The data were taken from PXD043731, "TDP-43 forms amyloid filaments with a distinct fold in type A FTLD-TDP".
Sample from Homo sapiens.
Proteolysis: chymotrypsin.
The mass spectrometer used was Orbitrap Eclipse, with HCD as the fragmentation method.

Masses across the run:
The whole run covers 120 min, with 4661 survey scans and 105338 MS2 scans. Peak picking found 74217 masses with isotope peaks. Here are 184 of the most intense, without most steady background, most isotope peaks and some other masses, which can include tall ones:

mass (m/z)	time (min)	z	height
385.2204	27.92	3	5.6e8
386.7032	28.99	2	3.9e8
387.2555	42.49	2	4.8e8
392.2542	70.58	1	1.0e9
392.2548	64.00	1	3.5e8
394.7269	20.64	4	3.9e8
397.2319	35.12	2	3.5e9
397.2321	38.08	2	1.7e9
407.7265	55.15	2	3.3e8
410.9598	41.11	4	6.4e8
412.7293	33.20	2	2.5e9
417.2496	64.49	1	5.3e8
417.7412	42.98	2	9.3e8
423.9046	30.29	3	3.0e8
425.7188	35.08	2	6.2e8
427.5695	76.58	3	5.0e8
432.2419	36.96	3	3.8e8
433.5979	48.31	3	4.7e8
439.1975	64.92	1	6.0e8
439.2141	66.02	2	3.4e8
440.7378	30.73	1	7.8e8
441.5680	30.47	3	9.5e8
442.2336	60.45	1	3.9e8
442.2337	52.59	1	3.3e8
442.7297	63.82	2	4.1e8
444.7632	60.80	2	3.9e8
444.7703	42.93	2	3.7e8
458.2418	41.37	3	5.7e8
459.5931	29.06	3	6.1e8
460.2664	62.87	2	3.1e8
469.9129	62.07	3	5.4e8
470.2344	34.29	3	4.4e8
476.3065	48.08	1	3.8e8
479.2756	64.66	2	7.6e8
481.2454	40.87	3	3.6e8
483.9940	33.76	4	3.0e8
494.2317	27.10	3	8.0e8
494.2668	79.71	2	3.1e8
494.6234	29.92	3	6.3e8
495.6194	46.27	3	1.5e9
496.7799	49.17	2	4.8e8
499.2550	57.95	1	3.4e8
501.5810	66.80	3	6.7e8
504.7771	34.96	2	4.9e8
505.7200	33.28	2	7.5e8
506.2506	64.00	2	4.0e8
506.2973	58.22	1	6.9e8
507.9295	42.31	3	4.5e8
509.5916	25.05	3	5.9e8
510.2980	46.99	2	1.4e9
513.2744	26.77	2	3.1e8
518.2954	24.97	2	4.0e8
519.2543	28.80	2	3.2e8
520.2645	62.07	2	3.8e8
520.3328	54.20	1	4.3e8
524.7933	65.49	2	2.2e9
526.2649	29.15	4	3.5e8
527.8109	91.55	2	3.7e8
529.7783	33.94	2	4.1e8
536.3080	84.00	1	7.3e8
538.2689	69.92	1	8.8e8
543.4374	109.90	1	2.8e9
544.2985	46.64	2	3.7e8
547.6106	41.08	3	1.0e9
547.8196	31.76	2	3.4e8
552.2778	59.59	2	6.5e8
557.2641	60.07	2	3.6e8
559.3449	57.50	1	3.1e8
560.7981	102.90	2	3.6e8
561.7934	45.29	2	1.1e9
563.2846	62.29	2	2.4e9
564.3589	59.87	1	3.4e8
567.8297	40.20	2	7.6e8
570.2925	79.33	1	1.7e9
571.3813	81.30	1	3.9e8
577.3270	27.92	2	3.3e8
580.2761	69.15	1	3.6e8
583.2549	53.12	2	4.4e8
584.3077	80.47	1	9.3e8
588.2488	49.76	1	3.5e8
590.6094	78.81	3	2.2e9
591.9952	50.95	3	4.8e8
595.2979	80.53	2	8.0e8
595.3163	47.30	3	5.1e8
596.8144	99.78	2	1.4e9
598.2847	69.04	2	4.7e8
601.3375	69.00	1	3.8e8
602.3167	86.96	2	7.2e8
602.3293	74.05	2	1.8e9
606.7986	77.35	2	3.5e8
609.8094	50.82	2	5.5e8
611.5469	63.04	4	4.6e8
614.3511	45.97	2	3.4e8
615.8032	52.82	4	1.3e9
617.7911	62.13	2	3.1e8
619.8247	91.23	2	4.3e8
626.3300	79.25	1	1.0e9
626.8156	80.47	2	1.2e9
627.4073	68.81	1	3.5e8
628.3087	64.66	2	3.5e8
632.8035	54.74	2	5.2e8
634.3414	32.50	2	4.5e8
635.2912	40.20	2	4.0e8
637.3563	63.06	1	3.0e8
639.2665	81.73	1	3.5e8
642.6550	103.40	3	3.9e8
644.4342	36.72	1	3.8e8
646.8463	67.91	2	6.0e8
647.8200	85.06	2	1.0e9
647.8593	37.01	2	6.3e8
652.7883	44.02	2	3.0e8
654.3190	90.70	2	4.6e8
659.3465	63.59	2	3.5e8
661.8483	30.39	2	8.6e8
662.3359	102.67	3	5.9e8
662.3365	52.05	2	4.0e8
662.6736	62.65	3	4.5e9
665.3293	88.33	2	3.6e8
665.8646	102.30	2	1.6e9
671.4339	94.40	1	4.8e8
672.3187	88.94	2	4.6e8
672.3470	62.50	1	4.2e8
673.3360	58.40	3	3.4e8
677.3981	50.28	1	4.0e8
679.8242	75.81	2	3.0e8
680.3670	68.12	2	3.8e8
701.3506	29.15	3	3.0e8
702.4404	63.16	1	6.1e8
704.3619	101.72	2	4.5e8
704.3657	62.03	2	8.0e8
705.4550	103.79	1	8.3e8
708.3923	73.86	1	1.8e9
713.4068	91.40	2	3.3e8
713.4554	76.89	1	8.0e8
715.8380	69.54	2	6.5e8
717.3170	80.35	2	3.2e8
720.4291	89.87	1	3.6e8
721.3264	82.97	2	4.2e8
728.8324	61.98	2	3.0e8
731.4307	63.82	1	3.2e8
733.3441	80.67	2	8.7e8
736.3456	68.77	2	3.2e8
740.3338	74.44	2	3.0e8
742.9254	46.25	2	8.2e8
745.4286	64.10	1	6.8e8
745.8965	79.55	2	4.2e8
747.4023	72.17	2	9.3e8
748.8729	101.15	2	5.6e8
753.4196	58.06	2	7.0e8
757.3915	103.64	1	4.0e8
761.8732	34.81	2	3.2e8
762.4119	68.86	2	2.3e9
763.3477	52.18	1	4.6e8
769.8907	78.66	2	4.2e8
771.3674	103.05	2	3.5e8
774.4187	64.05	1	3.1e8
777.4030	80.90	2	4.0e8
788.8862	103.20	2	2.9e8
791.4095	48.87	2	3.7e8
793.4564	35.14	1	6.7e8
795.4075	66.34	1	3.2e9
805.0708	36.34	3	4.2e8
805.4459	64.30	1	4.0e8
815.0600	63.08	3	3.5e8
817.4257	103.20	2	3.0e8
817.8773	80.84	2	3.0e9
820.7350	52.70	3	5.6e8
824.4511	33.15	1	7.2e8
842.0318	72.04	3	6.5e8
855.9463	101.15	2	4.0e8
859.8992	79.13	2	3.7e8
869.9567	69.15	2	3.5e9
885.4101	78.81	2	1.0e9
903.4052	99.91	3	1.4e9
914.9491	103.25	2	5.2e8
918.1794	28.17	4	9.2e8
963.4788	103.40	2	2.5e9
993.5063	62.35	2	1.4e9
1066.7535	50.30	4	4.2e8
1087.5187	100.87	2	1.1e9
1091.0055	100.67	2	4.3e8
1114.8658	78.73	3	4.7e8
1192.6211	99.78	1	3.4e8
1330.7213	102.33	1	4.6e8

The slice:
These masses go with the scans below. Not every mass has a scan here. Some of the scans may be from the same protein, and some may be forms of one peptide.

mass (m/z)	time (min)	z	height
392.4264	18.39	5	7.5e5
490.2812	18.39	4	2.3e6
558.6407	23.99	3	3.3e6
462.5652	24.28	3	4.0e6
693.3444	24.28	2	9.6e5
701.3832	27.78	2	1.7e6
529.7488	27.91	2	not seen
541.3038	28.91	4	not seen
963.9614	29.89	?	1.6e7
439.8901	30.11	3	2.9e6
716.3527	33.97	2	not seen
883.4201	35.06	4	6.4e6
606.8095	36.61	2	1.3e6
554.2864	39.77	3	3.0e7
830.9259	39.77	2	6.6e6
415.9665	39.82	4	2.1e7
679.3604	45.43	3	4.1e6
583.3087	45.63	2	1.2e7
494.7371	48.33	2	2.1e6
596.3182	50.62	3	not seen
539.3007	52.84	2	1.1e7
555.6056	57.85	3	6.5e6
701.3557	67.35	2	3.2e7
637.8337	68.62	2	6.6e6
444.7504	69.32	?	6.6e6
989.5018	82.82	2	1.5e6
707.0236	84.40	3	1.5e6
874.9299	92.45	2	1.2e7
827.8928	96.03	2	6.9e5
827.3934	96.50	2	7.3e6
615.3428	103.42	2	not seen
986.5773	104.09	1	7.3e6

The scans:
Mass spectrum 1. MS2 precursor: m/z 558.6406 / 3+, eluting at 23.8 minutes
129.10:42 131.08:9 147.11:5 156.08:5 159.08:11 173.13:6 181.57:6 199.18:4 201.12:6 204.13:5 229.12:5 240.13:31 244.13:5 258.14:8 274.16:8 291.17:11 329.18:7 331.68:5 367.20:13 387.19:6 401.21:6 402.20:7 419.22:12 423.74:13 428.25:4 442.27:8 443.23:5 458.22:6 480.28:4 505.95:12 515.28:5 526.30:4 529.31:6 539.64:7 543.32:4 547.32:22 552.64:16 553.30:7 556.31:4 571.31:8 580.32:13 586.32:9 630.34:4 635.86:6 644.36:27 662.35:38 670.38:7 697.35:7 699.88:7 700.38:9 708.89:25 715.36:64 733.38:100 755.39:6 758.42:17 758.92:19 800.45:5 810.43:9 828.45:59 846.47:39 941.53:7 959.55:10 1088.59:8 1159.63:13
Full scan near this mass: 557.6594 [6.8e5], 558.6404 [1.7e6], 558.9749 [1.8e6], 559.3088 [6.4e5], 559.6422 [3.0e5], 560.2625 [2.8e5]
Best candidate: GTVEKAEIIADKQSGK
Probability correct: 0.99
Competing matches: none in contention
Source protein: Heterogeneous nuclear ribonucleoprotein A0 (HNRNPA0, Q13151)
Labelled peaks: y(7)+ = 733.38, b(7)+ = 715.36, b(8)+ = 828.45, y(1)-H2O+ = 129.10, y(8)+ = 846.47, y(6)+ = 662.35, b(3)-H2O+ = 240.13, y(12)++ = 644.36, y(13)++ = 708.89, y(5)+ = 547.32, y(14)++ isotope = 758.92, y(14)++ = 758.42, precursor-H2O+++ = 552.64, y(11)++ = 580.32, y(11)+ = 1159.63, y(7)++ = 367.20, y(8)++ = 423.74, y(14)+++ = 505.95, y(4)+ = 419.22, b(2)+ = 159.08, y(3)+ = 291.17, y(9)+ = 959.55, b(8)-H2O+ = 810.43, a(2)+ = 131.08, b(6)+ = 586.32, y(13)-NH3++ = 700.38, b(3)+ = 258.14, y(10)+ = 1088.59, y(5)++ = 274.16, y(11)-H2O++ = 571.31, internal-KAEI = 442.27, b(9)+ = 941.53, b(7)-H2O+ = 697.35, y(15)+++ = 539.64, internal-EKA = 329.18, y(13)-H2O++ = 699.88, y(4)-NH3+ = 402.20, internal-EKAE = 458.22, internal-TV-CO = 173.13, y(4)-H2O+ = 401.21, b(4)+ = 387.19, internal-TV = 201.12, b(15)-H2O++ = 755.39, y(5)-H2O+ = 529.31, internal-ADKQ = 443.23, a(8)+ = 800.45, y(1)+ = 147.11, y(6)++ = 331.68, internal-VE = 229.12, b(5)+ = 515.28, y(2)+ = 204.13, internal-DK = 244.13, y(9)++ = 480.28, internal-VEKA = 428.25

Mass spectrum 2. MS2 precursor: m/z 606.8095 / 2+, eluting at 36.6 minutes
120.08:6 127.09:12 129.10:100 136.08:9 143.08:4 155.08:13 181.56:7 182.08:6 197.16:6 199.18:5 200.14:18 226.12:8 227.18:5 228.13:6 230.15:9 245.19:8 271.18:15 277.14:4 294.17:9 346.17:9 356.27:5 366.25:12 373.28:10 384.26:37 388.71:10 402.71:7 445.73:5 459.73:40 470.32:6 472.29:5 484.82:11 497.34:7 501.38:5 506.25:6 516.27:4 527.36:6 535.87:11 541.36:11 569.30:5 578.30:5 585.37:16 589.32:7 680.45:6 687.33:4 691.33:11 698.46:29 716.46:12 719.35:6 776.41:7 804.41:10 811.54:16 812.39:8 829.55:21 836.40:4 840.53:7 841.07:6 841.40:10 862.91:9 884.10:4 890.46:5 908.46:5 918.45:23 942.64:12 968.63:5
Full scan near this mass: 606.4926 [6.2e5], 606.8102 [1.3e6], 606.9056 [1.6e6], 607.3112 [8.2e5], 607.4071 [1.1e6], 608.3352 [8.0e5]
Best candidate: HRPDQGINIY
Probability correct: 0.95
Competing matches: none in contention
Source protein: Isoform 3 of Actin-binding LIM protein 1 (ABLIM1, O14639-3) (or a close relative)
Labelled peaks: b(8)++ = 459.73, b(8)+ = 918.45, b(6)+ = 691.33, b(7)+ = 804.41, imm(Y) = 136.08, b(6)++ = 346.17, b(2)+ = 294.17, b(7)++ = 402.71, a(7)+ = 776.41, y(1)+ = 182.08, b(4)+ = 506.25, a(8)+ = 890.46, b(9)++ = 516.27, b(2)-NH3+ = 277.14

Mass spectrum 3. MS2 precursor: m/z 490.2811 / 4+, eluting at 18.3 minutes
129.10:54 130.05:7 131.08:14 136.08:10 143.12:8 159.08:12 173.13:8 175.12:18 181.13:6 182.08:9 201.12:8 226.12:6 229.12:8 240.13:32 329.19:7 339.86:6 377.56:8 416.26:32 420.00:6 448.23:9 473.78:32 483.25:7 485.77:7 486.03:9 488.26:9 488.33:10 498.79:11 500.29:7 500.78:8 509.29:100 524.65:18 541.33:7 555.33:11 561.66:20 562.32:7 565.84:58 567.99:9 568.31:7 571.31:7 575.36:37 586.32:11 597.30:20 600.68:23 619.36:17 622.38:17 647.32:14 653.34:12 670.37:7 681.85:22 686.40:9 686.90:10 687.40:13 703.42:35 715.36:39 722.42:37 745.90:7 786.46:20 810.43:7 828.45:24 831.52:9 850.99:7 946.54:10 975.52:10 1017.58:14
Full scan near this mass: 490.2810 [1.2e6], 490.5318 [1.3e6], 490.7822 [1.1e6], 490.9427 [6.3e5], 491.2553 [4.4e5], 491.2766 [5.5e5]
Relative to scan 1, this peptide measures about 284.20 Da heavier. Recurring here: scan 1's b(2)+, b(6)+, b(7)+ and b(8)+. Moved by the same mass, divided by the ion's charge: that scan's y(2)+ to 488.33 (y(4)+ here), y(3)+ to 575.36 (y(5)+ here), y(4)+ to 703.42 (y(6)+ here), y(5)+ to 831.52 (y(7)+ here), y(5)++ to 416.26 (y(7)++ here).
Best candidate: GTVEKAEIIADKQSGKKR
Probability correct: 0.99
Competing matches: none in contention
Source protein: Heterogeneous nuclear ribonucleoprotein A0 (HNRNPA0, Q13151)
Labelled peaks: y(9)++ = 509.29, y(10)++ = 565.84, b(7)+ = 715.36, y(13)++ = 722.42, y(5)+ = 575.36, y(6)+ = 703.42, y(8)++ = 473.78, b(3)-H2O+ = 240.13, y(7)++ = 416.26, b(8)+ = 828.45, y(16)+++ = 600.68, y(14)++ = 786.46, y(14)+++ = 524.65, y(1)+ = 175.12, y(11)++ = 622.38, y(9)+ = 1017.58, a(2)+ = 131.08, y(12)++ isotope = 687.40, b(2)+ = 159.08, b(6)+ = 586.32, y(4)+ = 488.33, y(12)++ = 686.90, y(8)+ = 946.54, y(6)-NH3+ = 686.40, precursor-NH3++++ = 486.03, y(7)+ = 831.52, internal-TV = 201.12, y(9)-NH3++ = 500.78, internal-TV-CO = 173.13, y(10)+++ = 377.56, internal-VE = 229.12, b(6)-H2O+ = 568.31, y(9)-H2O++ = 500.29, b(8)-H2O+ = 810.43, y(15)++ = 850.99, precursor-H2O++++ = 485.77, y(9)+++ = 339.86

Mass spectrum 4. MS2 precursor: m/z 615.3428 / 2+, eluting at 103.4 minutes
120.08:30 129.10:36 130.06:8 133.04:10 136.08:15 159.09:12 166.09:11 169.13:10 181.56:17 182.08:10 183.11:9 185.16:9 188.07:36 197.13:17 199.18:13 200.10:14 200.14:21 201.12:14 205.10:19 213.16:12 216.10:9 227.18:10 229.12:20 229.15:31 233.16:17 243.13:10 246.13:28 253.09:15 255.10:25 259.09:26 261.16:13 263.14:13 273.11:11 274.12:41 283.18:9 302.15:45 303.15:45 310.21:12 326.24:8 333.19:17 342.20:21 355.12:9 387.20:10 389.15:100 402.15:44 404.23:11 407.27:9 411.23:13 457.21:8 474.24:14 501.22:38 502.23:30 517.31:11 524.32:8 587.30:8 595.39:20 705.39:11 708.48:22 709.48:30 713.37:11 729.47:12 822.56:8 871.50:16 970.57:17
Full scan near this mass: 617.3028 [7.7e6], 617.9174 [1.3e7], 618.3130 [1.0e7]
Best candidate: (ac)-TEEVIVIAKW
Probability correct: 0.99
Competing matches: none in contention
Source protein: Cytoplasmic protein NCK2 (NCK2, O43639)
Labelled peaks: b(3)+ = 402.15, b(4)+ = 501.22, b(2)-H2O+ = 255.10, y(1)+ = 205.10, y(2)+ = 333.19, imm(W) = 159.09, y(6)+ = 729.47, y(3)+ = 404.23, y(4)+ = 517.31, b(2)+ = 273.11, b(6)+ = 713.37, y(3)-NH3+ = 387.20

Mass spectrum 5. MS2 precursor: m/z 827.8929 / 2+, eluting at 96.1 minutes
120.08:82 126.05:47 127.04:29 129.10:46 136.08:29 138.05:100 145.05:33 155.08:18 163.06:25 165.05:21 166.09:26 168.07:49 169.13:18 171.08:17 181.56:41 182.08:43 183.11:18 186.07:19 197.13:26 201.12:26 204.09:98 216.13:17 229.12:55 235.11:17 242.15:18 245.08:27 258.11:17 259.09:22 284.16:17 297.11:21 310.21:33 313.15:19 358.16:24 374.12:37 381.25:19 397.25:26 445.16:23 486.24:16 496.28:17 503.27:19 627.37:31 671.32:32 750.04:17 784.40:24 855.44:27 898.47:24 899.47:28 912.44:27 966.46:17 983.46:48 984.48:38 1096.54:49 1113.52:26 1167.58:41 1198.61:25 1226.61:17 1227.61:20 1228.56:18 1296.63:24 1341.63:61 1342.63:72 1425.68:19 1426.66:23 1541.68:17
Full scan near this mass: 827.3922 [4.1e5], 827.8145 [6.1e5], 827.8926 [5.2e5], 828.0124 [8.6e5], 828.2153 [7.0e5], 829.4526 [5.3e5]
Best candidate: IDEEALARAQEDFF with an M+1 precursor
Probability correct: 0.99
Competing matches: none in contention
Source protein: Laforin (EPM2A, O95278)
Labelled peaks: imm(F) = 120.08, b(12)+ isotope = 1342.63, b(12)+ = 1341.63, b(2)+ = 229.12, y(9)+ = 1096.54, y(8)+ = 983.46, y(10)+ = 1167.58, internal-DEE = 374.12, b(6)+ = 671.32, b(8)+ isotope = 899.47, y(1)+ = 166.09, a(2)+ = 201.12, a(11)+ = 1198.61, y(11)+ = 1296.63, b(8)+ = 898.47, b(3)+ = 358.16, internal-DEEA = 445.16, b(11)+ isotope = 1227.61, y(2)+ = 313.15, y(12)+ = 1425.68, b(11)+ = 1226.61

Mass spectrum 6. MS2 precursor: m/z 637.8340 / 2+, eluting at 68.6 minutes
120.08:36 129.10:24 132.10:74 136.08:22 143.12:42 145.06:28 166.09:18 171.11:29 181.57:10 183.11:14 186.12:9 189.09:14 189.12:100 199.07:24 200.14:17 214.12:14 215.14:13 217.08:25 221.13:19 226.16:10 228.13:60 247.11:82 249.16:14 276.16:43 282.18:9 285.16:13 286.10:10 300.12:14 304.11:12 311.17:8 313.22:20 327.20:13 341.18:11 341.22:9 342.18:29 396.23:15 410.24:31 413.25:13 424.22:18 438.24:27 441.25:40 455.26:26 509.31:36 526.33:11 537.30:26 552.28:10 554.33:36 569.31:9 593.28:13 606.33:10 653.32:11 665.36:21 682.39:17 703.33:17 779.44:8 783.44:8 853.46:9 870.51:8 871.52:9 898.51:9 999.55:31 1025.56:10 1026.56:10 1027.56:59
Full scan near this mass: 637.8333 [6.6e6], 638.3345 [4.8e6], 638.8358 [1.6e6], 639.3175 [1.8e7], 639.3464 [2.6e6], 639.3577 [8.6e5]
Best candidate: IGGLNVQTSESGL
Probability correct: 0.99
Competing matches: none in contention
Source protein: Heterogeneous nuclear ribonucleoprotein A0 (HNRNPA0, Q13151)
Labelled peaks: y(2)+ = 189.12, y(1)+ = 132.10, b(3)+ = 228.13, y(3)+ = 276.16, a(2)+ = 143.12, b(6)+ = 554.33, b(2)+ = 171.11, internal-NVQ = 342.18, internal-SG = 145.06, b(5)-NH3+ = 438.24, b(5)+ = 455.26, b(6)-NH3+ = 537.30, internal-SE = 217.08, internal-SE-H2O = 199.07, b(7)-NH3+ = 665.36, a(4)+ = 313.22, y(7)-H2O+ = 703.33, a(3)+ = 200.14, b(7)+ = 682.39, internal-TS = 189.09, internal-NV = 214.12, y(6)+ = 593.28, internal-GLN = 285.16, internal-LNV = 327.20, internal-SES = 304.11, a(6)+ = 526.33, internal-SES-H2O = 286.10, b(4)+ = 341.22, internal-NV-CO = 186.12, b(8)+ = 783.44

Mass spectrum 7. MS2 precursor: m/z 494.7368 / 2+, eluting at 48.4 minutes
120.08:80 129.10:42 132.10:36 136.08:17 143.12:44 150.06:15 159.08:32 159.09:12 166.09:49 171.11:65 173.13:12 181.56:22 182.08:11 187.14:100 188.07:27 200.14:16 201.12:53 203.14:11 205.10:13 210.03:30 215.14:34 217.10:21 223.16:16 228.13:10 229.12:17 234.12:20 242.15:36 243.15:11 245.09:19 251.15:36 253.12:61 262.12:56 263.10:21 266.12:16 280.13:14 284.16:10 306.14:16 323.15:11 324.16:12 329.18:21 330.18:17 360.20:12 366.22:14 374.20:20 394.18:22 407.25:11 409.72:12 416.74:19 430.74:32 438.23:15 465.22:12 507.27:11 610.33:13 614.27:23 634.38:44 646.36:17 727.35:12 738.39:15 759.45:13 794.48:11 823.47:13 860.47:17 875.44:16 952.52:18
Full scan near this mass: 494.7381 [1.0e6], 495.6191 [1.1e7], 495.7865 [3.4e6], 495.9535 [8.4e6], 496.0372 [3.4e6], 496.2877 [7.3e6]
Best candidate: FNIAGHQAM
Probability correct: 0.60
Competing matches: something else [0.40]
Source protein: Laforin (EPM2A, O95278), if the peptide is right
Labelled peaks: imm(F) = 120.08, b(2)+ = 262.12, y(6)+ = 614.27, a(2)+ = 234.12, b(2)-NH3+ = 245.09, y(1)+ = 150.06, y(7)+ = 727.35

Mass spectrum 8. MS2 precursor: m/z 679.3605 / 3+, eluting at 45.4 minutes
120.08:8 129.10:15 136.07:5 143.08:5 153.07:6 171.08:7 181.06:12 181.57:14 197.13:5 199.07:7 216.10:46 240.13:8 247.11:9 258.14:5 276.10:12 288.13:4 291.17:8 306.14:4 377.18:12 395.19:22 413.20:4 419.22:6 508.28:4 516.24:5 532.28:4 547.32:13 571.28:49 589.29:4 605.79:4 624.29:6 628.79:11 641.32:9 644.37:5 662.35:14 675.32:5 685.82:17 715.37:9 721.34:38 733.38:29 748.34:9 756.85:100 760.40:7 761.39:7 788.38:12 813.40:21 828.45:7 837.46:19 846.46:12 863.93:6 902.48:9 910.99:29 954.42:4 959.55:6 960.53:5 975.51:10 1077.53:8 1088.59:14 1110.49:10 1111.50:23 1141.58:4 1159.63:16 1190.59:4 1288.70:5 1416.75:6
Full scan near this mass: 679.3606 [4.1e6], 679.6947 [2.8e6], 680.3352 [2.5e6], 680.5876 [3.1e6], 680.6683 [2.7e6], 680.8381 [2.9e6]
Against scan 1, this peptide measures about 362.16 Da heavier. The peaks in common include scan 1's y(5)+, y(6)+, y(7)+, y(8)+, y(9)+, y(10)+, y(11)+ and y(12)++. Shifted by that mass: scan 1's b(7)+ to 1077.53 (b(10)+ here).
Best candidate: SQFGTVEKAEIIADKQSGK
Probability correct: 0.99
Competing matches: none in contention
Source protein: Heterogeneous nuclear ribonucleoprotein A0 (HNRNPA0, Q13151)
Labelled peaks: b(2)+ = 216.10, y(17)++ = 910.99, y(7)+ = 733.38, y(16)++ = 837.46, y(11)+ = 1159.63, y(1)-H2O+ = 129.10, y(10)+ = 1088.59, y(6)+ = 662.35, y(5)+ = 547.32, y(8)+ = 846.46, y(7)-H2O+ = 715.37, y(17)-NH3++ = 902.48, y(3)+ = 291.17, b(10)+ = 1077.53, imm(F) = 120.08, internal-GTV-H2O = 240.13, b(2)-NH3+ = 199.07, y(8)-H2O+ = 828.45, y(9)+ = 959.55, y(4)+ = 419.22, internal-GTV = 258.14, y(12)++ = 644.37, internal-FGT-H2O = 288.13, internal-FGT = 306.14

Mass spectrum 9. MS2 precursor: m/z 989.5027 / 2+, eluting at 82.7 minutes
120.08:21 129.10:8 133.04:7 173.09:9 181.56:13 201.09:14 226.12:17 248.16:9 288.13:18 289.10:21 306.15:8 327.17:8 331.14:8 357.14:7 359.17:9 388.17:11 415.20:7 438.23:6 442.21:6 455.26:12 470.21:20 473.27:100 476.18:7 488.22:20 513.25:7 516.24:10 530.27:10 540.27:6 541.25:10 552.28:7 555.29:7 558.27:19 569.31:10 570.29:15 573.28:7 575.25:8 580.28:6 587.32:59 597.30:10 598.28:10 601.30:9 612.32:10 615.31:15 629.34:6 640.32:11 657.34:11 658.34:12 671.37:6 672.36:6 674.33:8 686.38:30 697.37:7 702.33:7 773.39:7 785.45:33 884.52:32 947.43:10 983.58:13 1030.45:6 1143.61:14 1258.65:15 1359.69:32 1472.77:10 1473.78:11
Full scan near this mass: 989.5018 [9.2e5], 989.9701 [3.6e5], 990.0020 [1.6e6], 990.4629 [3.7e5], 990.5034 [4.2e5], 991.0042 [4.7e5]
Best candidate: EAFGTLTDC(cam)VVVVNPQTK
Probability correct: 0.99
Competing matches: none in contention
Source protein: Heterogeneous nuclear ribonucleoprotein A0 (HNRNPA0, Q13151)
Labelled peaks: y(4)+ = 473.27, y(5)+ = 587.32, y(7)+ = 785.45, y(8)+ = 884.52, y(12)+ = 1359.69, y(6)+ = 686.38, imm(F) = 120.08, b(5)-H2O+ = 488.22, internal-FGT-H2O = 288.13, internal-PQ = 226.12, y(5)-NH3+ = 570.29, y(11)+ = 1258.65, b(2)+ = 201.09, y(10)+ = 1143.61, y(9)+ = 983.58, y(4)-H2O+ = 455.26, y(13)+ isotope = 1473.78, y(5)-H2O+ = 569.31, y(13)+ = 1472.77, b(6)-H2O+ = 601.30, a(2)+ = 173.09, y(2)+ = 248.16, internal-C(cam)VV = 359.17, internal-FGT = 306.15, y(1)-H2O+ = 129.10, internal-PQT = 327.17, imm(C(cam)) = 133.04, b(7)-H2O+ = 702.33, internal-TDC(cam)V = 476.18

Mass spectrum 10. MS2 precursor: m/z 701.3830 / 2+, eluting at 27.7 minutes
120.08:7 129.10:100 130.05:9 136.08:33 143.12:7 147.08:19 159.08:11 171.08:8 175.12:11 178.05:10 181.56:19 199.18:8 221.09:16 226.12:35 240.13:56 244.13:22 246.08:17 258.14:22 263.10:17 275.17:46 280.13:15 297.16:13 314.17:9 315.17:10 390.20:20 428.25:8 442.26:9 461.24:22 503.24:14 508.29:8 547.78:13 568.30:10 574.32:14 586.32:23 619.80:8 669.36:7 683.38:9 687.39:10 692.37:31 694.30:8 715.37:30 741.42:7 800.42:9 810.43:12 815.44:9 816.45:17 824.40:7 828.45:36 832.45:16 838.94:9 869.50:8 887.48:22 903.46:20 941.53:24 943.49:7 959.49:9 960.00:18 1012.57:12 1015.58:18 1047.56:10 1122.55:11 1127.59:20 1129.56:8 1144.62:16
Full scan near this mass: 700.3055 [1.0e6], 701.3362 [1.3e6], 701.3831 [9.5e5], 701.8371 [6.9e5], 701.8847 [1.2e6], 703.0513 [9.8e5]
Compared with scan 1, this peptide measures about 272.15 Da lighter. Shared peaks include that scan's b(2)+, b(3)+, b(6)+, b(7)+, b(8)+ and b(9)+. Shifted by that mass: that scan's y(4)+ to 147.08 (y(1)+ here), y(5)+ to 275.17 (y(2)+ here), y(6)+ to 390.20 (y(3)+ here), y(7)+ to 461.24 (y(4)+ here), y(8)+ to 574.32 (y(5)+ here).
Best candidate: GTVEKAEIIADKQ
Probability correct: 0.99
Competing matches: none in contention
Source protein: Heterogeneous nuclear ribonucleoprotein A0 (HNRNPA0, Q13151)
Labelled peaks: b(3)-H2O+ = 240.13, y(2)+ = 275.17, b(8)+ = 828.45, precursor-H2O++ = 692.37, b(7)+ = 715.37, b(9)+ = 941.53, b(6)+ = 586.32, b(3)+ = 258.14, internal-DK = 244.13, y(4)+ = 461.24, y(8)+ = 887.48, y(3)+ = 390.20, b(11)+ = 1127.59, y(1)+ = 147.08, y(9)+ = 1015.58, y(7)+ = 816.45, y(10)+ = 1144.62, y(5)+ = 574.32, b(10)+ = 1012.57, b(8)-H2O+ = 810.43, b(2)+ = 159.08, internal-ADK = 315.17, b(6)-H2O+ = 568.30, internal-KAEI = 442.26, y(1)-NH3+ = 130.05, internal-AEI = 314.17, y(9)++ = 508.29

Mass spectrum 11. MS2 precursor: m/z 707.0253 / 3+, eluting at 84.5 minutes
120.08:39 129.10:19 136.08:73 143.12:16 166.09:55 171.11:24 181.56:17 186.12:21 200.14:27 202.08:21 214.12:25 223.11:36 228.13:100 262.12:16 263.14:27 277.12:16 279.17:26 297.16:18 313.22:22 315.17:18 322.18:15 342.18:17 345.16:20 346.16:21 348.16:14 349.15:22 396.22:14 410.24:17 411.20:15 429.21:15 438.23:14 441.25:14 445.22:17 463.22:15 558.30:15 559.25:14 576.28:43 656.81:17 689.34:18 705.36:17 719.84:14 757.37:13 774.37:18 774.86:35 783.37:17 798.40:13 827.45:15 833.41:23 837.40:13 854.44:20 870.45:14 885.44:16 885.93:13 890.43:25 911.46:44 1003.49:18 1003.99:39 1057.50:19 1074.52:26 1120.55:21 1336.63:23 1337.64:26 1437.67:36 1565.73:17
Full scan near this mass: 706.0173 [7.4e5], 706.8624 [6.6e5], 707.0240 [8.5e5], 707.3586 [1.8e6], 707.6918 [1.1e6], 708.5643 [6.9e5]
Compared with scan 6, the neutral mass is about 844.40 Da heavier. Shared peaks include scan 6's b(2)+ and b(3)+. Shifted by that mass: scan 6's y(3)+ to 1120.55 (y(10)+ here), y(6)+ to 1437.67 (y(13)+ here).
Best candidate: IGGLNVQTSESGLRGHFEAF
Probability correct: 0.90
Competing matches: none in contention
Source protein: Heterogeneous nuclear ribonucleoprotein A0 (HNRNPA0, Q13151)
Labelled peaks: b(3)+ = 228.13, y(1)+ = 166.09, y(19)++ isotope = 1003.99, imm(F) = 120.08, y(13)+ = 1437.67, y(14)-NH3++ = 774.86, a(3)+ = 200.14, y(12)+ isotope = 1337.64, b(2)+ = 171.11, y(12)+ = 1336.63, y(10)+ = 1120.55, y(6)-H2O++ = 345.16, y(14)-H2O++ = 774.37, y(19)++ = 1003.49, y(14)++ = 783.37, internal-NVQ = 342.18, y(14)+ = 1565.73, a(2)+ = 143.12, b(5)-NH3+ = 438.23, y(3)-H2O+ = 348.16

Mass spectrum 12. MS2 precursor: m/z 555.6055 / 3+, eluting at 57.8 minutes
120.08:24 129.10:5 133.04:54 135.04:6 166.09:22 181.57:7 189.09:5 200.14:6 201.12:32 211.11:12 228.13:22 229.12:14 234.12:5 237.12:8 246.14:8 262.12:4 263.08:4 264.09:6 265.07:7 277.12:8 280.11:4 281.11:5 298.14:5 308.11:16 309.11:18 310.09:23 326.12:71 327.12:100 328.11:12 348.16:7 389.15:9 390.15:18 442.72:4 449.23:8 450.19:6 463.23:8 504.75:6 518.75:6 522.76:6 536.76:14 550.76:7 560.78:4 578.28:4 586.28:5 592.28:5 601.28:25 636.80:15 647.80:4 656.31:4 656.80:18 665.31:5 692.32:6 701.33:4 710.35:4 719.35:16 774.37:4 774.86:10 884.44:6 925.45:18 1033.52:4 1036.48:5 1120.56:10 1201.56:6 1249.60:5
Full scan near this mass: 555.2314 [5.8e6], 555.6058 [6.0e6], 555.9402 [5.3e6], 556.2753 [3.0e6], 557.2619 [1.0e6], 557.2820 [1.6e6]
Best candidate: VQTSESGLRGHFEAF
Probability correct: 0.90
Competing matches: none in contention
Source protein: Heterogeneous nuclear ribonucleoprotein A0 (HNRNPA0, Q13151)
Labelled peaks: imm(F) = 120.08, y(1)+ = 166.09, b(2)+ = 228.13, y(13)++ = 719.35, b(2)-NH3+ = 211.11, y(14)-NH3++ = 774.86, y(10)+ = 1120.56, y(2)+ = 237.12, y(3)-H2O+ = 348.16, a(2)+ = 200.14, y(11)+ = 1249.60, y(14)-H2O++ = 774.37, y(9)+ = 1033.52, y(10)++ = 560.78

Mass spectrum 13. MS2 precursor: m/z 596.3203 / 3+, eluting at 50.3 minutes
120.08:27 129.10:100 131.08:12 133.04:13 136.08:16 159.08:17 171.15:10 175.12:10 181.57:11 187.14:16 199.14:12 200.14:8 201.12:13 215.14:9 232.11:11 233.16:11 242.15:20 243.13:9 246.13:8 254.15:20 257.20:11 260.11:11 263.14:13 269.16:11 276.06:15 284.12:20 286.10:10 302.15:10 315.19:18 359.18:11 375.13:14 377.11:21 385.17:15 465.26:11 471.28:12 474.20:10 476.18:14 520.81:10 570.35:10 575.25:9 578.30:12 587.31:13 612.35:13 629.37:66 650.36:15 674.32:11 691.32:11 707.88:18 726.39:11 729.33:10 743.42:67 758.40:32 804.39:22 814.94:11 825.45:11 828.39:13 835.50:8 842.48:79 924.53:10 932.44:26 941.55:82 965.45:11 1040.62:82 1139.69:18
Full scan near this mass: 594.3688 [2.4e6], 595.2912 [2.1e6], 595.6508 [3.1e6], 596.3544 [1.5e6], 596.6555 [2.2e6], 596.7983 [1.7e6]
Best candidate: GTLTDC(cam)VVVVNPQTKR
Probability correct: 0.99
Competing matches: none in contention
Source protein: Heterogeneous nuclear ribonucleoprotein A0 (HNRNPA0, Q13151)
Labelled peaks: y(9)+ = 1040.62, y(8)+ = 941.55, y(7)+ = 842.48, y(6)+ = 743.42, y(5)+ = 629.37, y(13)++ = 758.40, internal-TDC(cam) = 377.11, b(3)-H2O+ = 254.15, y(10)+ = 1139.69, y(12)++ = 707.88, y(5)++ = 315.19, b(2)+ = 159.08, internal-TL-CO = 187.14, internal-DC(cam) = 276.06, y(11)++ = 650.36, internal-DC(cam)V = 375.13, internal-TDC(cam)V = 476.18, imm(C(cam)) = 133.04, b(8)-H2O+ = 828.39, y(5)-NH3+ = 612.35, internal-VV = 199.14, a(2)+ = 131.08, y(8)++ = 471.28, internal-C(cam)V = 260.11, internal-C(cam)VV = 359.18, y(14)++ = 814.94, internal-C(cam)V-CO = 232.11, y(6)-NH3+ = 726.39, y(7)-NH3+ = 825.45, internal-VV-CO = 171.15, internal-DC(cam)VV = 474.20, y(10)++ = 570.35, y(1)+ = 175.12, b(7)-H2O+ = 729.33, y(9)++ = 520.81, y(8)-NH3+ = 924.53, internal-TL = 215.14

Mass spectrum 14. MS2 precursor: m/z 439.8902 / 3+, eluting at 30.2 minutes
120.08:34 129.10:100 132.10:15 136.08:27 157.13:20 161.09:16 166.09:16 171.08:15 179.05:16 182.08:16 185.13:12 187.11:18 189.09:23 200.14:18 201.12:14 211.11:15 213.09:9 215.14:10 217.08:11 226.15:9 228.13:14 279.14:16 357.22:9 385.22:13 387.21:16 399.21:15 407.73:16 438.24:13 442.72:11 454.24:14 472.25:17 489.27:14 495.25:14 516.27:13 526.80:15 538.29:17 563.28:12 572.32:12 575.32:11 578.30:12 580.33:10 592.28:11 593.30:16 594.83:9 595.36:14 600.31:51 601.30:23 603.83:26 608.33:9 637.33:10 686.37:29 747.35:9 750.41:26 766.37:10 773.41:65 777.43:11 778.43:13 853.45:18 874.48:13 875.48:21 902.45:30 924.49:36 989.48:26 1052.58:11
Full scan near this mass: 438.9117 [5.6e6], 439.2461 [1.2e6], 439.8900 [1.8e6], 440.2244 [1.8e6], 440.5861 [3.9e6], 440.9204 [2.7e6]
Against scan 12, the neutral mass is about 347.15 Da lighter. Shared peaks include scan 12's b(2)+ and y(1)+. Shifted by that mass, divided by the ion's charge: scan 12's y(9)+ to 686.37 (y(6)+ here), y(10)+ to 773.41 (y(7)+ here), y(10)++ to 387.21 (y(7)++ here), y(11)+ to 902.45 (y(8)+ here).
Best candidate: VQTSESGLRGHF
Probability correct: 0.99
Competing matches: none in contention
Source protein: Heterogeneous nuclear ribonucleoprotein A0 (HNRNPA0, Q13151)
Labelled peaks: y(7)+ = 773.41, imm(F) = 120.08, y(8)+ = 902.45, y(6)+ = 686.37, y(9)+ = 989.48, a(2)+ = 200.14, y(1)+ = 166.09, y(7)++ = 387.21, b(2)-NH3+ = 211.11, b(2)+ = 228.13, y(9)++ = 495.25, y(4)+ = 516.27, y(8)-H2O++ = 442.72

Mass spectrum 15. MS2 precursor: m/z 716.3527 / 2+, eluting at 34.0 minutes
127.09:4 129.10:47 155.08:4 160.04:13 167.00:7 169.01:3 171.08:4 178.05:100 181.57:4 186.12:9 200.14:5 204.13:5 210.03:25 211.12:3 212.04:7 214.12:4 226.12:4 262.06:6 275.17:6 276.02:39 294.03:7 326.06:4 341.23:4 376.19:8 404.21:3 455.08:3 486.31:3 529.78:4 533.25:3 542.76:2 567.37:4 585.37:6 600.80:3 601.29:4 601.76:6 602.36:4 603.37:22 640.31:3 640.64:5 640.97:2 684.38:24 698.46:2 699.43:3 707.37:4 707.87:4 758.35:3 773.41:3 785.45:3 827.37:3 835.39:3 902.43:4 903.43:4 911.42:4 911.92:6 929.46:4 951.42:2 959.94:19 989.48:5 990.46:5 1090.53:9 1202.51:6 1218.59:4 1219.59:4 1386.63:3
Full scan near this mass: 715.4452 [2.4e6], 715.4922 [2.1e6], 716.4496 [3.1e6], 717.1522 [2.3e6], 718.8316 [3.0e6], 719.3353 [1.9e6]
Best candidate: NVQTSESGLRGHF
Probability correct: 0.65
Competing matches: something else [0.35]
Source protein: Heterogeneous nuclear ribonucleoprotein A0 (HNRNPA0, Q13151), if the peptide is right
Labelled peaks: y(10)+ = 1090.53, a(2)+ = 186.12, y(9)+ = 989.48, y(11)+ isotope = 1219.59, b(2)+ = 214.12, y(11)+ = 1218.59, y(11)-NH3++ = 601.29, y(7)+ = 773.41, y(11)-H2O++ = 600.80

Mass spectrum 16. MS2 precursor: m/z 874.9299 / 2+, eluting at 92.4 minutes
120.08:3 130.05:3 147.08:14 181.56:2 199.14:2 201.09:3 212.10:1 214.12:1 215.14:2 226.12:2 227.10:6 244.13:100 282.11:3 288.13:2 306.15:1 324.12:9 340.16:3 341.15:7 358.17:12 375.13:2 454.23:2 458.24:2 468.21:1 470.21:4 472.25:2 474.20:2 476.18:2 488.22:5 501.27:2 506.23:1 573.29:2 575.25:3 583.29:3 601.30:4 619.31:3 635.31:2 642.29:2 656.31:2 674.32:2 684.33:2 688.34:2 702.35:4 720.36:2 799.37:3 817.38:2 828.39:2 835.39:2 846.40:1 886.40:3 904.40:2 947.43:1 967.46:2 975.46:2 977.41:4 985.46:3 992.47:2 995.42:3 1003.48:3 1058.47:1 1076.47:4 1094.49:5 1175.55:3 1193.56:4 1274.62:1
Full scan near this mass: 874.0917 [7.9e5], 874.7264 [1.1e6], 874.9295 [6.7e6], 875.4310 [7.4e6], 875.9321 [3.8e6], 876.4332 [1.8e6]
Against scan 9, this peptide measures about 229.15 Da lighter. Shared peaks include scan 9's b(2)+. Moved by the same mass: scan 9's y(4)+ to 244.13 (y(2)+ here), y(5)+ to 358.17 (y(3)+ here).
Best candidate: EAFGTLTDC(cam)VVVVNPQ
Probability correct: 0.99
Competing matches: none in contention
Source protein: Heterogeneous nuclear ribonucleoprotein A0 (HNRNPA0, Q13151)
Labelled peaks: y(2)+ = 244.13, y(1)+ = 147.08, y(3)+ = 358.17, y(3)-NH3+ = 341.15, y(2)-NH3+ = 227.10, b(5)-H2O+ = 488.22, b(10)+ = 1094.49, b(11)+ = 1193.56, b(10)-H2O+ = 1076.47, b(7)-H2O+ = 702.35, b(6)-H2O+ = 601.30, b(9)-H2O+ = 977.41, imm(F) = 120.08, b(11)-H2O+ = 1175.55, b(2)+ = 201.09, b(9)+ = 995.42, y(1)-NH3+ = 130.05, b(6)+ = 619.31, y(3)-H2O+ = 340.16, internal-DC(cam)VV = 474.20, b(8)+ = 835.39, internal-FGT-H2O = 288.13, internal-C(cam)VVV = 458.24, internal-TDC(cam)V = 476.18, internal-VV = 199.14, y(2)-H2O+ = 226.12, b(8)-H2O+ = 817.38, b(7)+ = 720.36, internal-TL = 215.14, internal-DC(cam)V = 375.13, internal-VN = 214.12, internal-NP = 212.10, b(5)+ = 506.23, internal-FGT = 306.15, b(12)-H2O+ = 1274.62

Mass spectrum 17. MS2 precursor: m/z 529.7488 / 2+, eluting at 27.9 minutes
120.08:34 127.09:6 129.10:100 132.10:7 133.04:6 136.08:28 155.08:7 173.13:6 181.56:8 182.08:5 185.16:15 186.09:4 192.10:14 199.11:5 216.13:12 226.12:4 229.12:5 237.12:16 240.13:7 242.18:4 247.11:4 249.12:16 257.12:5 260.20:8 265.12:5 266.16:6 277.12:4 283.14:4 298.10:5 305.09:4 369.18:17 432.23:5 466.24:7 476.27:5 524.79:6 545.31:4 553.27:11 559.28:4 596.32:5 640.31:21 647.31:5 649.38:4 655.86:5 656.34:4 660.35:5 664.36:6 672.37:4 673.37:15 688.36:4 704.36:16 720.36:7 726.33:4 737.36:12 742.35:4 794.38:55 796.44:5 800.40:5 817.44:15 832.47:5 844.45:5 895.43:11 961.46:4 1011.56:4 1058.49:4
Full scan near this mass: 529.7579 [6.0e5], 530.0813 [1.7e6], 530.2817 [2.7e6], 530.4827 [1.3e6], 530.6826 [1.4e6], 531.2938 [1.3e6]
Best candidate: YTGPSSSGRF
Probability correct: 0.99
Competing matches: none in contention
Source protein: Cytoplasmic protein NCK2 (NCK2, O43639)
Labelled peaks: y(8)+ = 794.38, imm(F) = 120.08, imm(Y) = 136.08, y(6)+ = 640.31, y(7)++ = 369.18, a(2)+ = 237.12, y(7)+ = 737.36, y(9)+ = 895.43, y(5)+ = 553.27, y(4)+ = 466.24, b(2)+ = 265.12, precursor+ = 1058.49, b(2)-H2O+ = 247.11

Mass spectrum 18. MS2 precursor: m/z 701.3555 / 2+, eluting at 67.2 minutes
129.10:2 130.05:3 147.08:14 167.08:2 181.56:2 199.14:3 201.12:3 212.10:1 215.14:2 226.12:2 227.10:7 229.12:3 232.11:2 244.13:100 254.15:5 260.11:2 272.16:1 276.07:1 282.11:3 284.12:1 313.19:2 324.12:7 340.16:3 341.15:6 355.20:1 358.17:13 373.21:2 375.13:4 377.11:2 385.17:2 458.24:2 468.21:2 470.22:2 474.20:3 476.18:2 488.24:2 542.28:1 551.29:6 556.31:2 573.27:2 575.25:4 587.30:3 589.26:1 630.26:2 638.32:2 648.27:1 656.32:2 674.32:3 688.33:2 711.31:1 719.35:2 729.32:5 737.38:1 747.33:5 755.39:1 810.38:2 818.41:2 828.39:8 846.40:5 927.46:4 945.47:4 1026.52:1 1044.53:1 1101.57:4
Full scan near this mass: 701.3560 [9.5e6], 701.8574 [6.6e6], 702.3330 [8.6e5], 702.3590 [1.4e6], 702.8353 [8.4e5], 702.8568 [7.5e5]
Against scan 16, this peptide measures about 347.15 Da lighter. The peaks in common include scan 16's y(1)+, y(2)+ and y(3)+. Shifted by that mass: scan 16's b(6)+ to 272.16 (b(3)+ here), b(7)+ to 373.21 (b(4)+ here), b(8)+ to 488.24 (b(5)+ here), b(9)+ to 648.27 (b(6)+ here), b(10)+ to 747.33 (b(7)+ here).
Best candidate: GTLTDC(cam)VVVVNPQ
Probability correct: 0.99
Competing matches: none in contention
Source protein: Heterogeneous nuclear ribonucleoprotein A0 (HNRNPA0, Q13151)
Labelled peaks: y(2)+ = 244.13, y(1)+ = 147.08, y(3)+ = 358.17, b(8)-H2O+ = 828.39, y(2)-NH3+ = 227.10, y(3)-NH3+ = 341.15, b(3)-H2O+ = 254.15, b(8)+ = 846.40, b(7)-H2O+ = 729.32, b(7)+ = 747.33, b(9)-H2O+ = 927.46, b(9)+ = 945.47, internal-DC(cam)V = 375.13, internal-DC(cam)VV = 474.20, y(3)-H2O+ = 340.16, internal-VV = 199.14, y(1)-NH3+ = 130.05, internal-TDC(cam)V = 476.18, b(6)-H2O+ = 630.26, internal-TL = 215.14, internal-C(cam)V = 260.11, internal-C(cam)VVV = 458.24, y(2)-H2O+ = 226.12, internal-VVN = 313.19, internal-TDC(cam) = 377.11, y(5)+ = 556.31, b(5)-H2O+ = 470.22, b(4)+ = 373.21, internal-C(cam)V-CO = 232.11, b(5)+ = 488.24, a(8)+ = 818.41, b(3)+ = 272.16, internal-DC(cam) = 276.07, internal-NP = 212.10, b(6)+ = 648.27, b(10)+ = 1044.53, b(4)-H2O+ = 355.20

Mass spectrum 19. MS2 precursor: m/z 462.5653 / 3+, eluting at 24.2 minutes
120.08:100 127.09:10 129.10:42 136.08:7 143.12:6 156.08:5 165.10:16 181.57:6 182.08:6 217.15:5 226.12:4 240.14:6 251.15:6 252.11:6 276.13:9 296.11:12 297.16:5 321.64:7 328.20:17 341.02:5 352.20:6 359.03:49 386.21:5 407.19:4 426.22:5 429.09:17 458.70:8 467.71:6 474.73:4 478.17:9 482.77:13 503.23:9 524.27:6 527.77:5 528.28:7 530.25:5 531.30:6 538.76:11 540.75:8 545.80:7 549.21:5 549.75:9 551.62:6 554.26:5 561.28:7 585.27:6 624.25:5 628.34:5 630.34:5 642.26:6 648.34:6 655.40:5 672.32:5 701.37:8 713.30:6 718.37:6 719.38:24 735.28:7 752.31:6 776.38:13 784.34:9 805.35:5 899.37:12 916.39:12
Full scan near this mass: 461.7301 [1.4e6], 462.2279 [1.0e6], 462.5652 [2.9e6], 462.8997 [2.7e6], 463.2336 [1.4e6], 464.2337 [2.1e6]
Best candidate: FQNHDAADKAAVV
Probability correct: 0.99
Competing matches: none in contention
Source protein: Heterogeneous nuclear ribonucleoprotein A0 (HNRNPA0, Q13151)
Labelled peaks: imm(F) = 120.08, b(8)+ = 899.37, b(7)+ = 784.34, b(2)+ = 276.13, b(10)++ = 549.75, b(10)-H2O++ = 540.75, b(5)++ = 321.64, b(5)+ = 642.26, b(11)++ = 585.27, b(6)+ = 713.30, internal-AADK = 386.21, y(2)+ = 217.15, b(5)-H2O+ = 624.25

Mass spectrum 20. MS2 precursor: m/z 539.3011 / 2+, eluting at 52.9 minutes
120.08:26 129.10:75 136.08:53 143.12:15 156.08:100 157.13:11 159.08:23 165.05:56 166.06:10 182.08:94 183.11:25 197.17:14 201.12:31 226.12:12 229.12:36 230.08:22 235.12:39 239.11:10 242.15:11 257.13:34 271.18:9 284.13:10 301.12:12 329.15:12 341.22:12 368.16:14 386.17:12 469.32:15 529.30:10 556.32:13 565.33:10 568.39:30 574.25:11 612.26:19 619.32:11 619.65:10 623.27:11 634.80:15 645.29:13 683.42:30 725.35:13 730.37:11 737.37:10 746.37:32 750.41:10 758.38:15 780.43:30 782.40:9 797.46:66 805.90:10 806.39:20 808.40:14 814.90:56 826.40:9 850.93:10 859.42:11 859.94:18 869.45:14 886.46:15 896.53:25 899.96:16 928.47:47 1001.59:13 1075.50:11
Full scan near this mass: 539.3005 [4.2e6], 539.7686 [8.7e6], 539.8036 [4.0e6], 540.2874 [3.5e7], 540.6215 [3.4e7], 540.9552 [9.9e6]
Best candidate: KVQLVDNVY
Probability correct: 0.95
Competing matches: none in contention
Source protein: Cytoplasmic protein NCK2 (NCK2, O43639)
Labelled peaks: y(1)+ = 182.08, b(7)+ = 797.46, imm(Y) = 136.08, b(6)+ = 683.42, b(7)-NH3+ = 780.43, b(5)+ = 568.39, b(8)+ = 896.53, b(4)+ = 469.32, internal-VQL = 341.22, internal-VDN = 329.15

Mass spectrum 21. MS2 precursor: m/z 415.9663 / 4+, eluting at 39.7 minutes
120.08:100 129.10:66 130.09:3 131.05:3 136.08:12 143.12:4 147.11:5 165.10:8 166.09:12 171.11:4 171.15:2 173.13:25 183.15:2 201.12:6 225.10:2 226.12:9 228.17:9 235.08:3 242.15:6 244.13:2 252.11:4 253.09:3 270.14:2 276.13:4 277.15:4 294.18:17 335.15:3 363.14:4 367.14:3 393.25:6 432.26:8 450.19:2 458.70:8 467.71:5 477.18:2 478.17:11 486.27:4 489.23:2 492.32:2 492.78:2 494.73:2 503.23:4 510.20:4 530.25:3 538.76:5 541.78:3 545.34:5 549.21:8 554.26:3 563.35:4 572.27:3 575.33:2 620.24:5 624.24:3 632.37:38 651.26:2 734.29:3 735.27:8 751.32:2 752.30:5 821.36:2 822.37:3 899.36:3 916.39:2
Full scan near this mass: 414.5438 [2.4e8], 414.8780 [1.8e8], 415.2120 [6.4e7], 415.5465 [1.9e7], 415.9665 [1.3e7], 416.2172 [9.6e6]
Against scan 19, this peptide measures about 275.16 Da heavier. The peaks in common include that scan's b(2)+ and b(8)+. Moved by the same mass: that scan's y(2)+ to 492.32 (y(4)+ here).
Best candidate: FQNHDAADKAAVVKF
Probability correct: 0.99
Competing matches: none in contention
Source protein: Heterogeneous nuclear ribonucleoprotein A0 (HNRNPA0, Q13151)
Labelled peaks: imm(F) = 120.08, y(2)+ = 294.18, y(1)+ = 166.09, y(3)+ = 393.25, internal-AAV = 242.15, y(5)+ = 563.35, b(2)+ = 276.13, y(2)-NH3+ = 277.15, b(8)+ = 899.36, internal-NHD = 367.14, b(8)++ = 450.19, y(4)+ = 492.32

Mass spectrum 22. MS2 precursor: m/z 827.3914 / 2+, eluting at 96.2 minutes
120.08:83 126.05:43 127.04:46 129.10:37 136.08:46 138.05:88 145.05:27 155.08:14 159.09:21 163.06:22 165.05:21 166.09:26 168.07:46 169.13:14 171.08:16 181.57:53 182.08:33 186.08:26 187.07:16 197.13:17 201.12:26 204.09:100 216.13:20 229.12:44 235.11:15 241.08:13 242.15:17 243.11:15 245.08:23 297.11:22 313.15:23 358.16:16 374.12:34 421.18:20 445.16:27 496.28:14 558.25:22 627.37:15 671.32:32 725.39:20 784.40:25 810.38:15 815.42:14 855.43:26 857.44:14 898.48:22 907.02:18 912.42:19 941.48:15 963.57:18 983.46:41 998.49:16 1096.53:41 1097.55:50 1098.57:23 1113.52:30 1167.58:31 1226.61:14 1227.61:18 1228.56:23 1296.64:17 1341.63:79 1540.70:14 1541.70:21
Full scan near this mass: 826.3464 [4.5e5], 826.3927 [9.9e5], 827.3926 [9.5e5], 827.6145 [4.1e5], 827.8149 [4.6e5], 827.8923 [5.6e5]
Best candidate: IDEEALARAQEDFF
Probability correct: 0.99
Competing matches: none in contention
Source protein: Laforin (EPM2A, O95278)
Labelled peaks: imm(F) = 120.08, b(12)+ = 1341.63, b(10)+ = 1097.55, b(2)+ = 229.12, y(8)+ = 983.46, y(9)+ = 1096.53, internal-DEE = 374.12, b(6)+ = 671.32, y(10)+ = 1167.58, internal-DEEA = 445.16, a(2)+ = 201.12, y(1)+ = 166.09, y(2)+ = 313.15, b(8)+ = 898.48, b(5)+ = 558.25, y(13)+ isotope = 1541.70, y(7)+ = 912.42, b(11)+ isotope = 1227.61, y(11)+ = 1296.64, b(3)+ = 358.16, b(11)+ = 1226.61, y(13)+ = 1540.70

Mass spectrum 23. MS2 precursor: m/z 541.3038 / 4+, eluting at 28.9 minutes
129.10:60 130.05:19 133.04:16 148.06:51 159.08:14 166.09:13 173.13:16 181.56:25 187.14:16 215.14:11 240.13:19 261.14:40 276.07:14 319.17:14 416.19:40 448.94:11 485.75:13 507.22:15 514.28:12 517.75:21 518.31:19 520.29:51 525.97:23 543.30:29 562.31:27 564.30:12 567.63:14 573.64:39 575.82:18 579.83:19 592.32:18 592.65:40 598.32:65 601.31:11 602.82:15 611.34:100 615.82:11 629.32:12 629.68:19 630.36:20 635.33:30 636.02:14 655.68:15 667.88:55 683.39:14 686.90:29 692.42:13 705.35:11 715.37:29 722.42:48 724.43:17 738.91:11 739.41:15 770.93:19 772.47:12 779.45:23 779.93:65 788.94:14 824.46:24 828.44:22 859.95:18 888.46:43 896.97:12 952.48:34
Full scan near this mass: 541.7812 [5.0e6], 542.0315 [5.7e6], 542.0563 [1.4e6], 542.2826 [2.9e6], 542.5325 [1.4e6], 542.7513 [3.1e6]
Relative to scan 3, the neutral mass is about 204.09 Da heavier. Shared peaks include that scan's b(2)+, b(7)+ and b(8)+. Moved by the same mass, divided by the ion's charge: scan 3's y(4)+ to 692.42 (y(6)+ here), y(5)+ to 779.45 (y(7)+ here), y(7)++ to 518.31 (y(9)++ here), y(8)++ to 575.82 (y(10)++ here), y(9)++ to 611.34 (y(11)++ here).
Best candidate: GTVEKAEIIADKQSGKKRGF
Probability correct: 0.99
Competing matches: none in contention
Source protein: Heterogeneous nuclear ribonucleoprotein A0 (HNRNPA0, Q13151)
Labelled peaks: y(11)++ = 611.34, y(14)-H2O++ = 779.93, y(12)++ = 667.88, b(7)+ = 715.37, y(15)++ = 824.46, y(7)+ = 779.45, b(8)+ = 828.44, y(9)++ = 518.31, b(3)-H2O+ = 240.13, y(10)++ = 575.82, y(13)++ = 724.43, y(11)-NH3++ = 602.82, b(2)+ = 159.08, y(14)++ = 788.94, y(1)+ = 166.09, y(6)+ = 692.42, b(11)++ = 564.30

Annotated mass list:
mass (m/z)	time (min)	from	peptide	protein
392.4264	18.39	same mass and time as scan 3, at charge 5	GTVEKAEIIADKQSGKKR	HNRNPA0
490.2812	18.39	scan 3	GTVEKAEIIADKQSGKKR	HNRNPA0
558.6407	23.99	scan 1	GTVEKAEIIADKQSGK	HNRNPA0
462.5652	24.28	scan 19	FQNHDAADKAAVV	HNRNPA0
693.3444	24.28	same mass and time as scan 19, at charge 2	FQNHDAADKAAVV	HNRNPA0
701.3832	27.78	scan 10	GTVEKAEIIADKQ	HNRNPA0
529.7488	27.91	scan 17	YTGPSSSGRF	NCK2
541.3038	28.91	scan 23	GTVEKAEIIADKQSGKKRGF	HNRNPA0
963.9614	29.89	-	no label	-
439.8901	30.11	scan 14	VQTSESGLRGHF	HNRNPA0
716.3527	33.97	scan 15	NVQTSESGLRGHF (uncertain)	HNRNPA0, if the peptide is right
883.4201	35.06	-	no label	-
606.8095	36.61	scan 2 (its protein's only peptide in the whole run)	HRPDQGINIY	ABLIM1 (or a close relative) (rests on one peptide)
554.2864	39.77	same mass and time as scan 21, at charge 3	FQNHDAADKAAVVKF	HNRNPA0
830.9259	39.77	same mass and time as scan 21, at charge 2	FQNHDAADKAAVVKF	HNRNPA0
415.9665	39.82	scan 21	FQNHDAADKAAVVKF	HNRNPA0
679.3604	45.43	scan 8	SQFGTVEKAEIIADKQSGK	HNRNPA0
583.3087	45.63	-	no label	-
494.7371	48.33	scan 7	FNIAGHQAM (uncertain)	EPM2A, if the peptide is right
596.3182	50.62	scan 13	GTLTDC(cam)VVVVNPQTKR	HNRNPA0
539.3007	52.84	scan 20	KVQLVDNVY	NCK2
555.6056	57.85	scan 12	VQTSESGLRGHFEAF	HNRNPA0
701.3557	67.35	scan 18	GTLTDC(cam)VVVVNPQ	HNRNPA0
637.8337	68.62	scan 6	IGGLNVQTSESGL	HNRNPA0
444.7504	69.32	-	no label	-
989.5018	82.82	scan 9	EAFGTLTDC(cam)VVVVNPQTK	HNRNPA0
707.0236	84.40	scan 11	IGGLNVQTSESGLRGHFEAF	HNRNPA0
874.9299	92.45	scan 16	EAFGTLTDC(cam)VVVVNPQ	HNRNPA0
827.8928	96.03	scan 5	IDEEALARAQEDFF with an M+1 precursor	EPM2A
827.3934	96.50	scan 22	IDEEALARAQEDFF	EPM2A
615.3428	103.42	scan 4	(ac)-TEEVIVIAKW	NCK2
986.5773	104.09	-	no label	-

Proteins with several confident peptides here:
- Scans 1, 3, 6, 8, 9, 10, 11, 12, 13, 14, 16, 18, 19, 21 and 23: 15 peptides of Heterogeneous nuclear ribonucleoprotein A0 (HNRNPA0, Q13151). These scans cover residues 11-46, 119-141 and 146-160 of its 305 residues. Scan 15 may belong here too.
- Scans 4, 17 and 20: 3 peptides of Cytoplasmic protein NCK2 (NCK2, O43639). These scans cover residues 2-11, 271-280 and 334-342 of its 380 residues.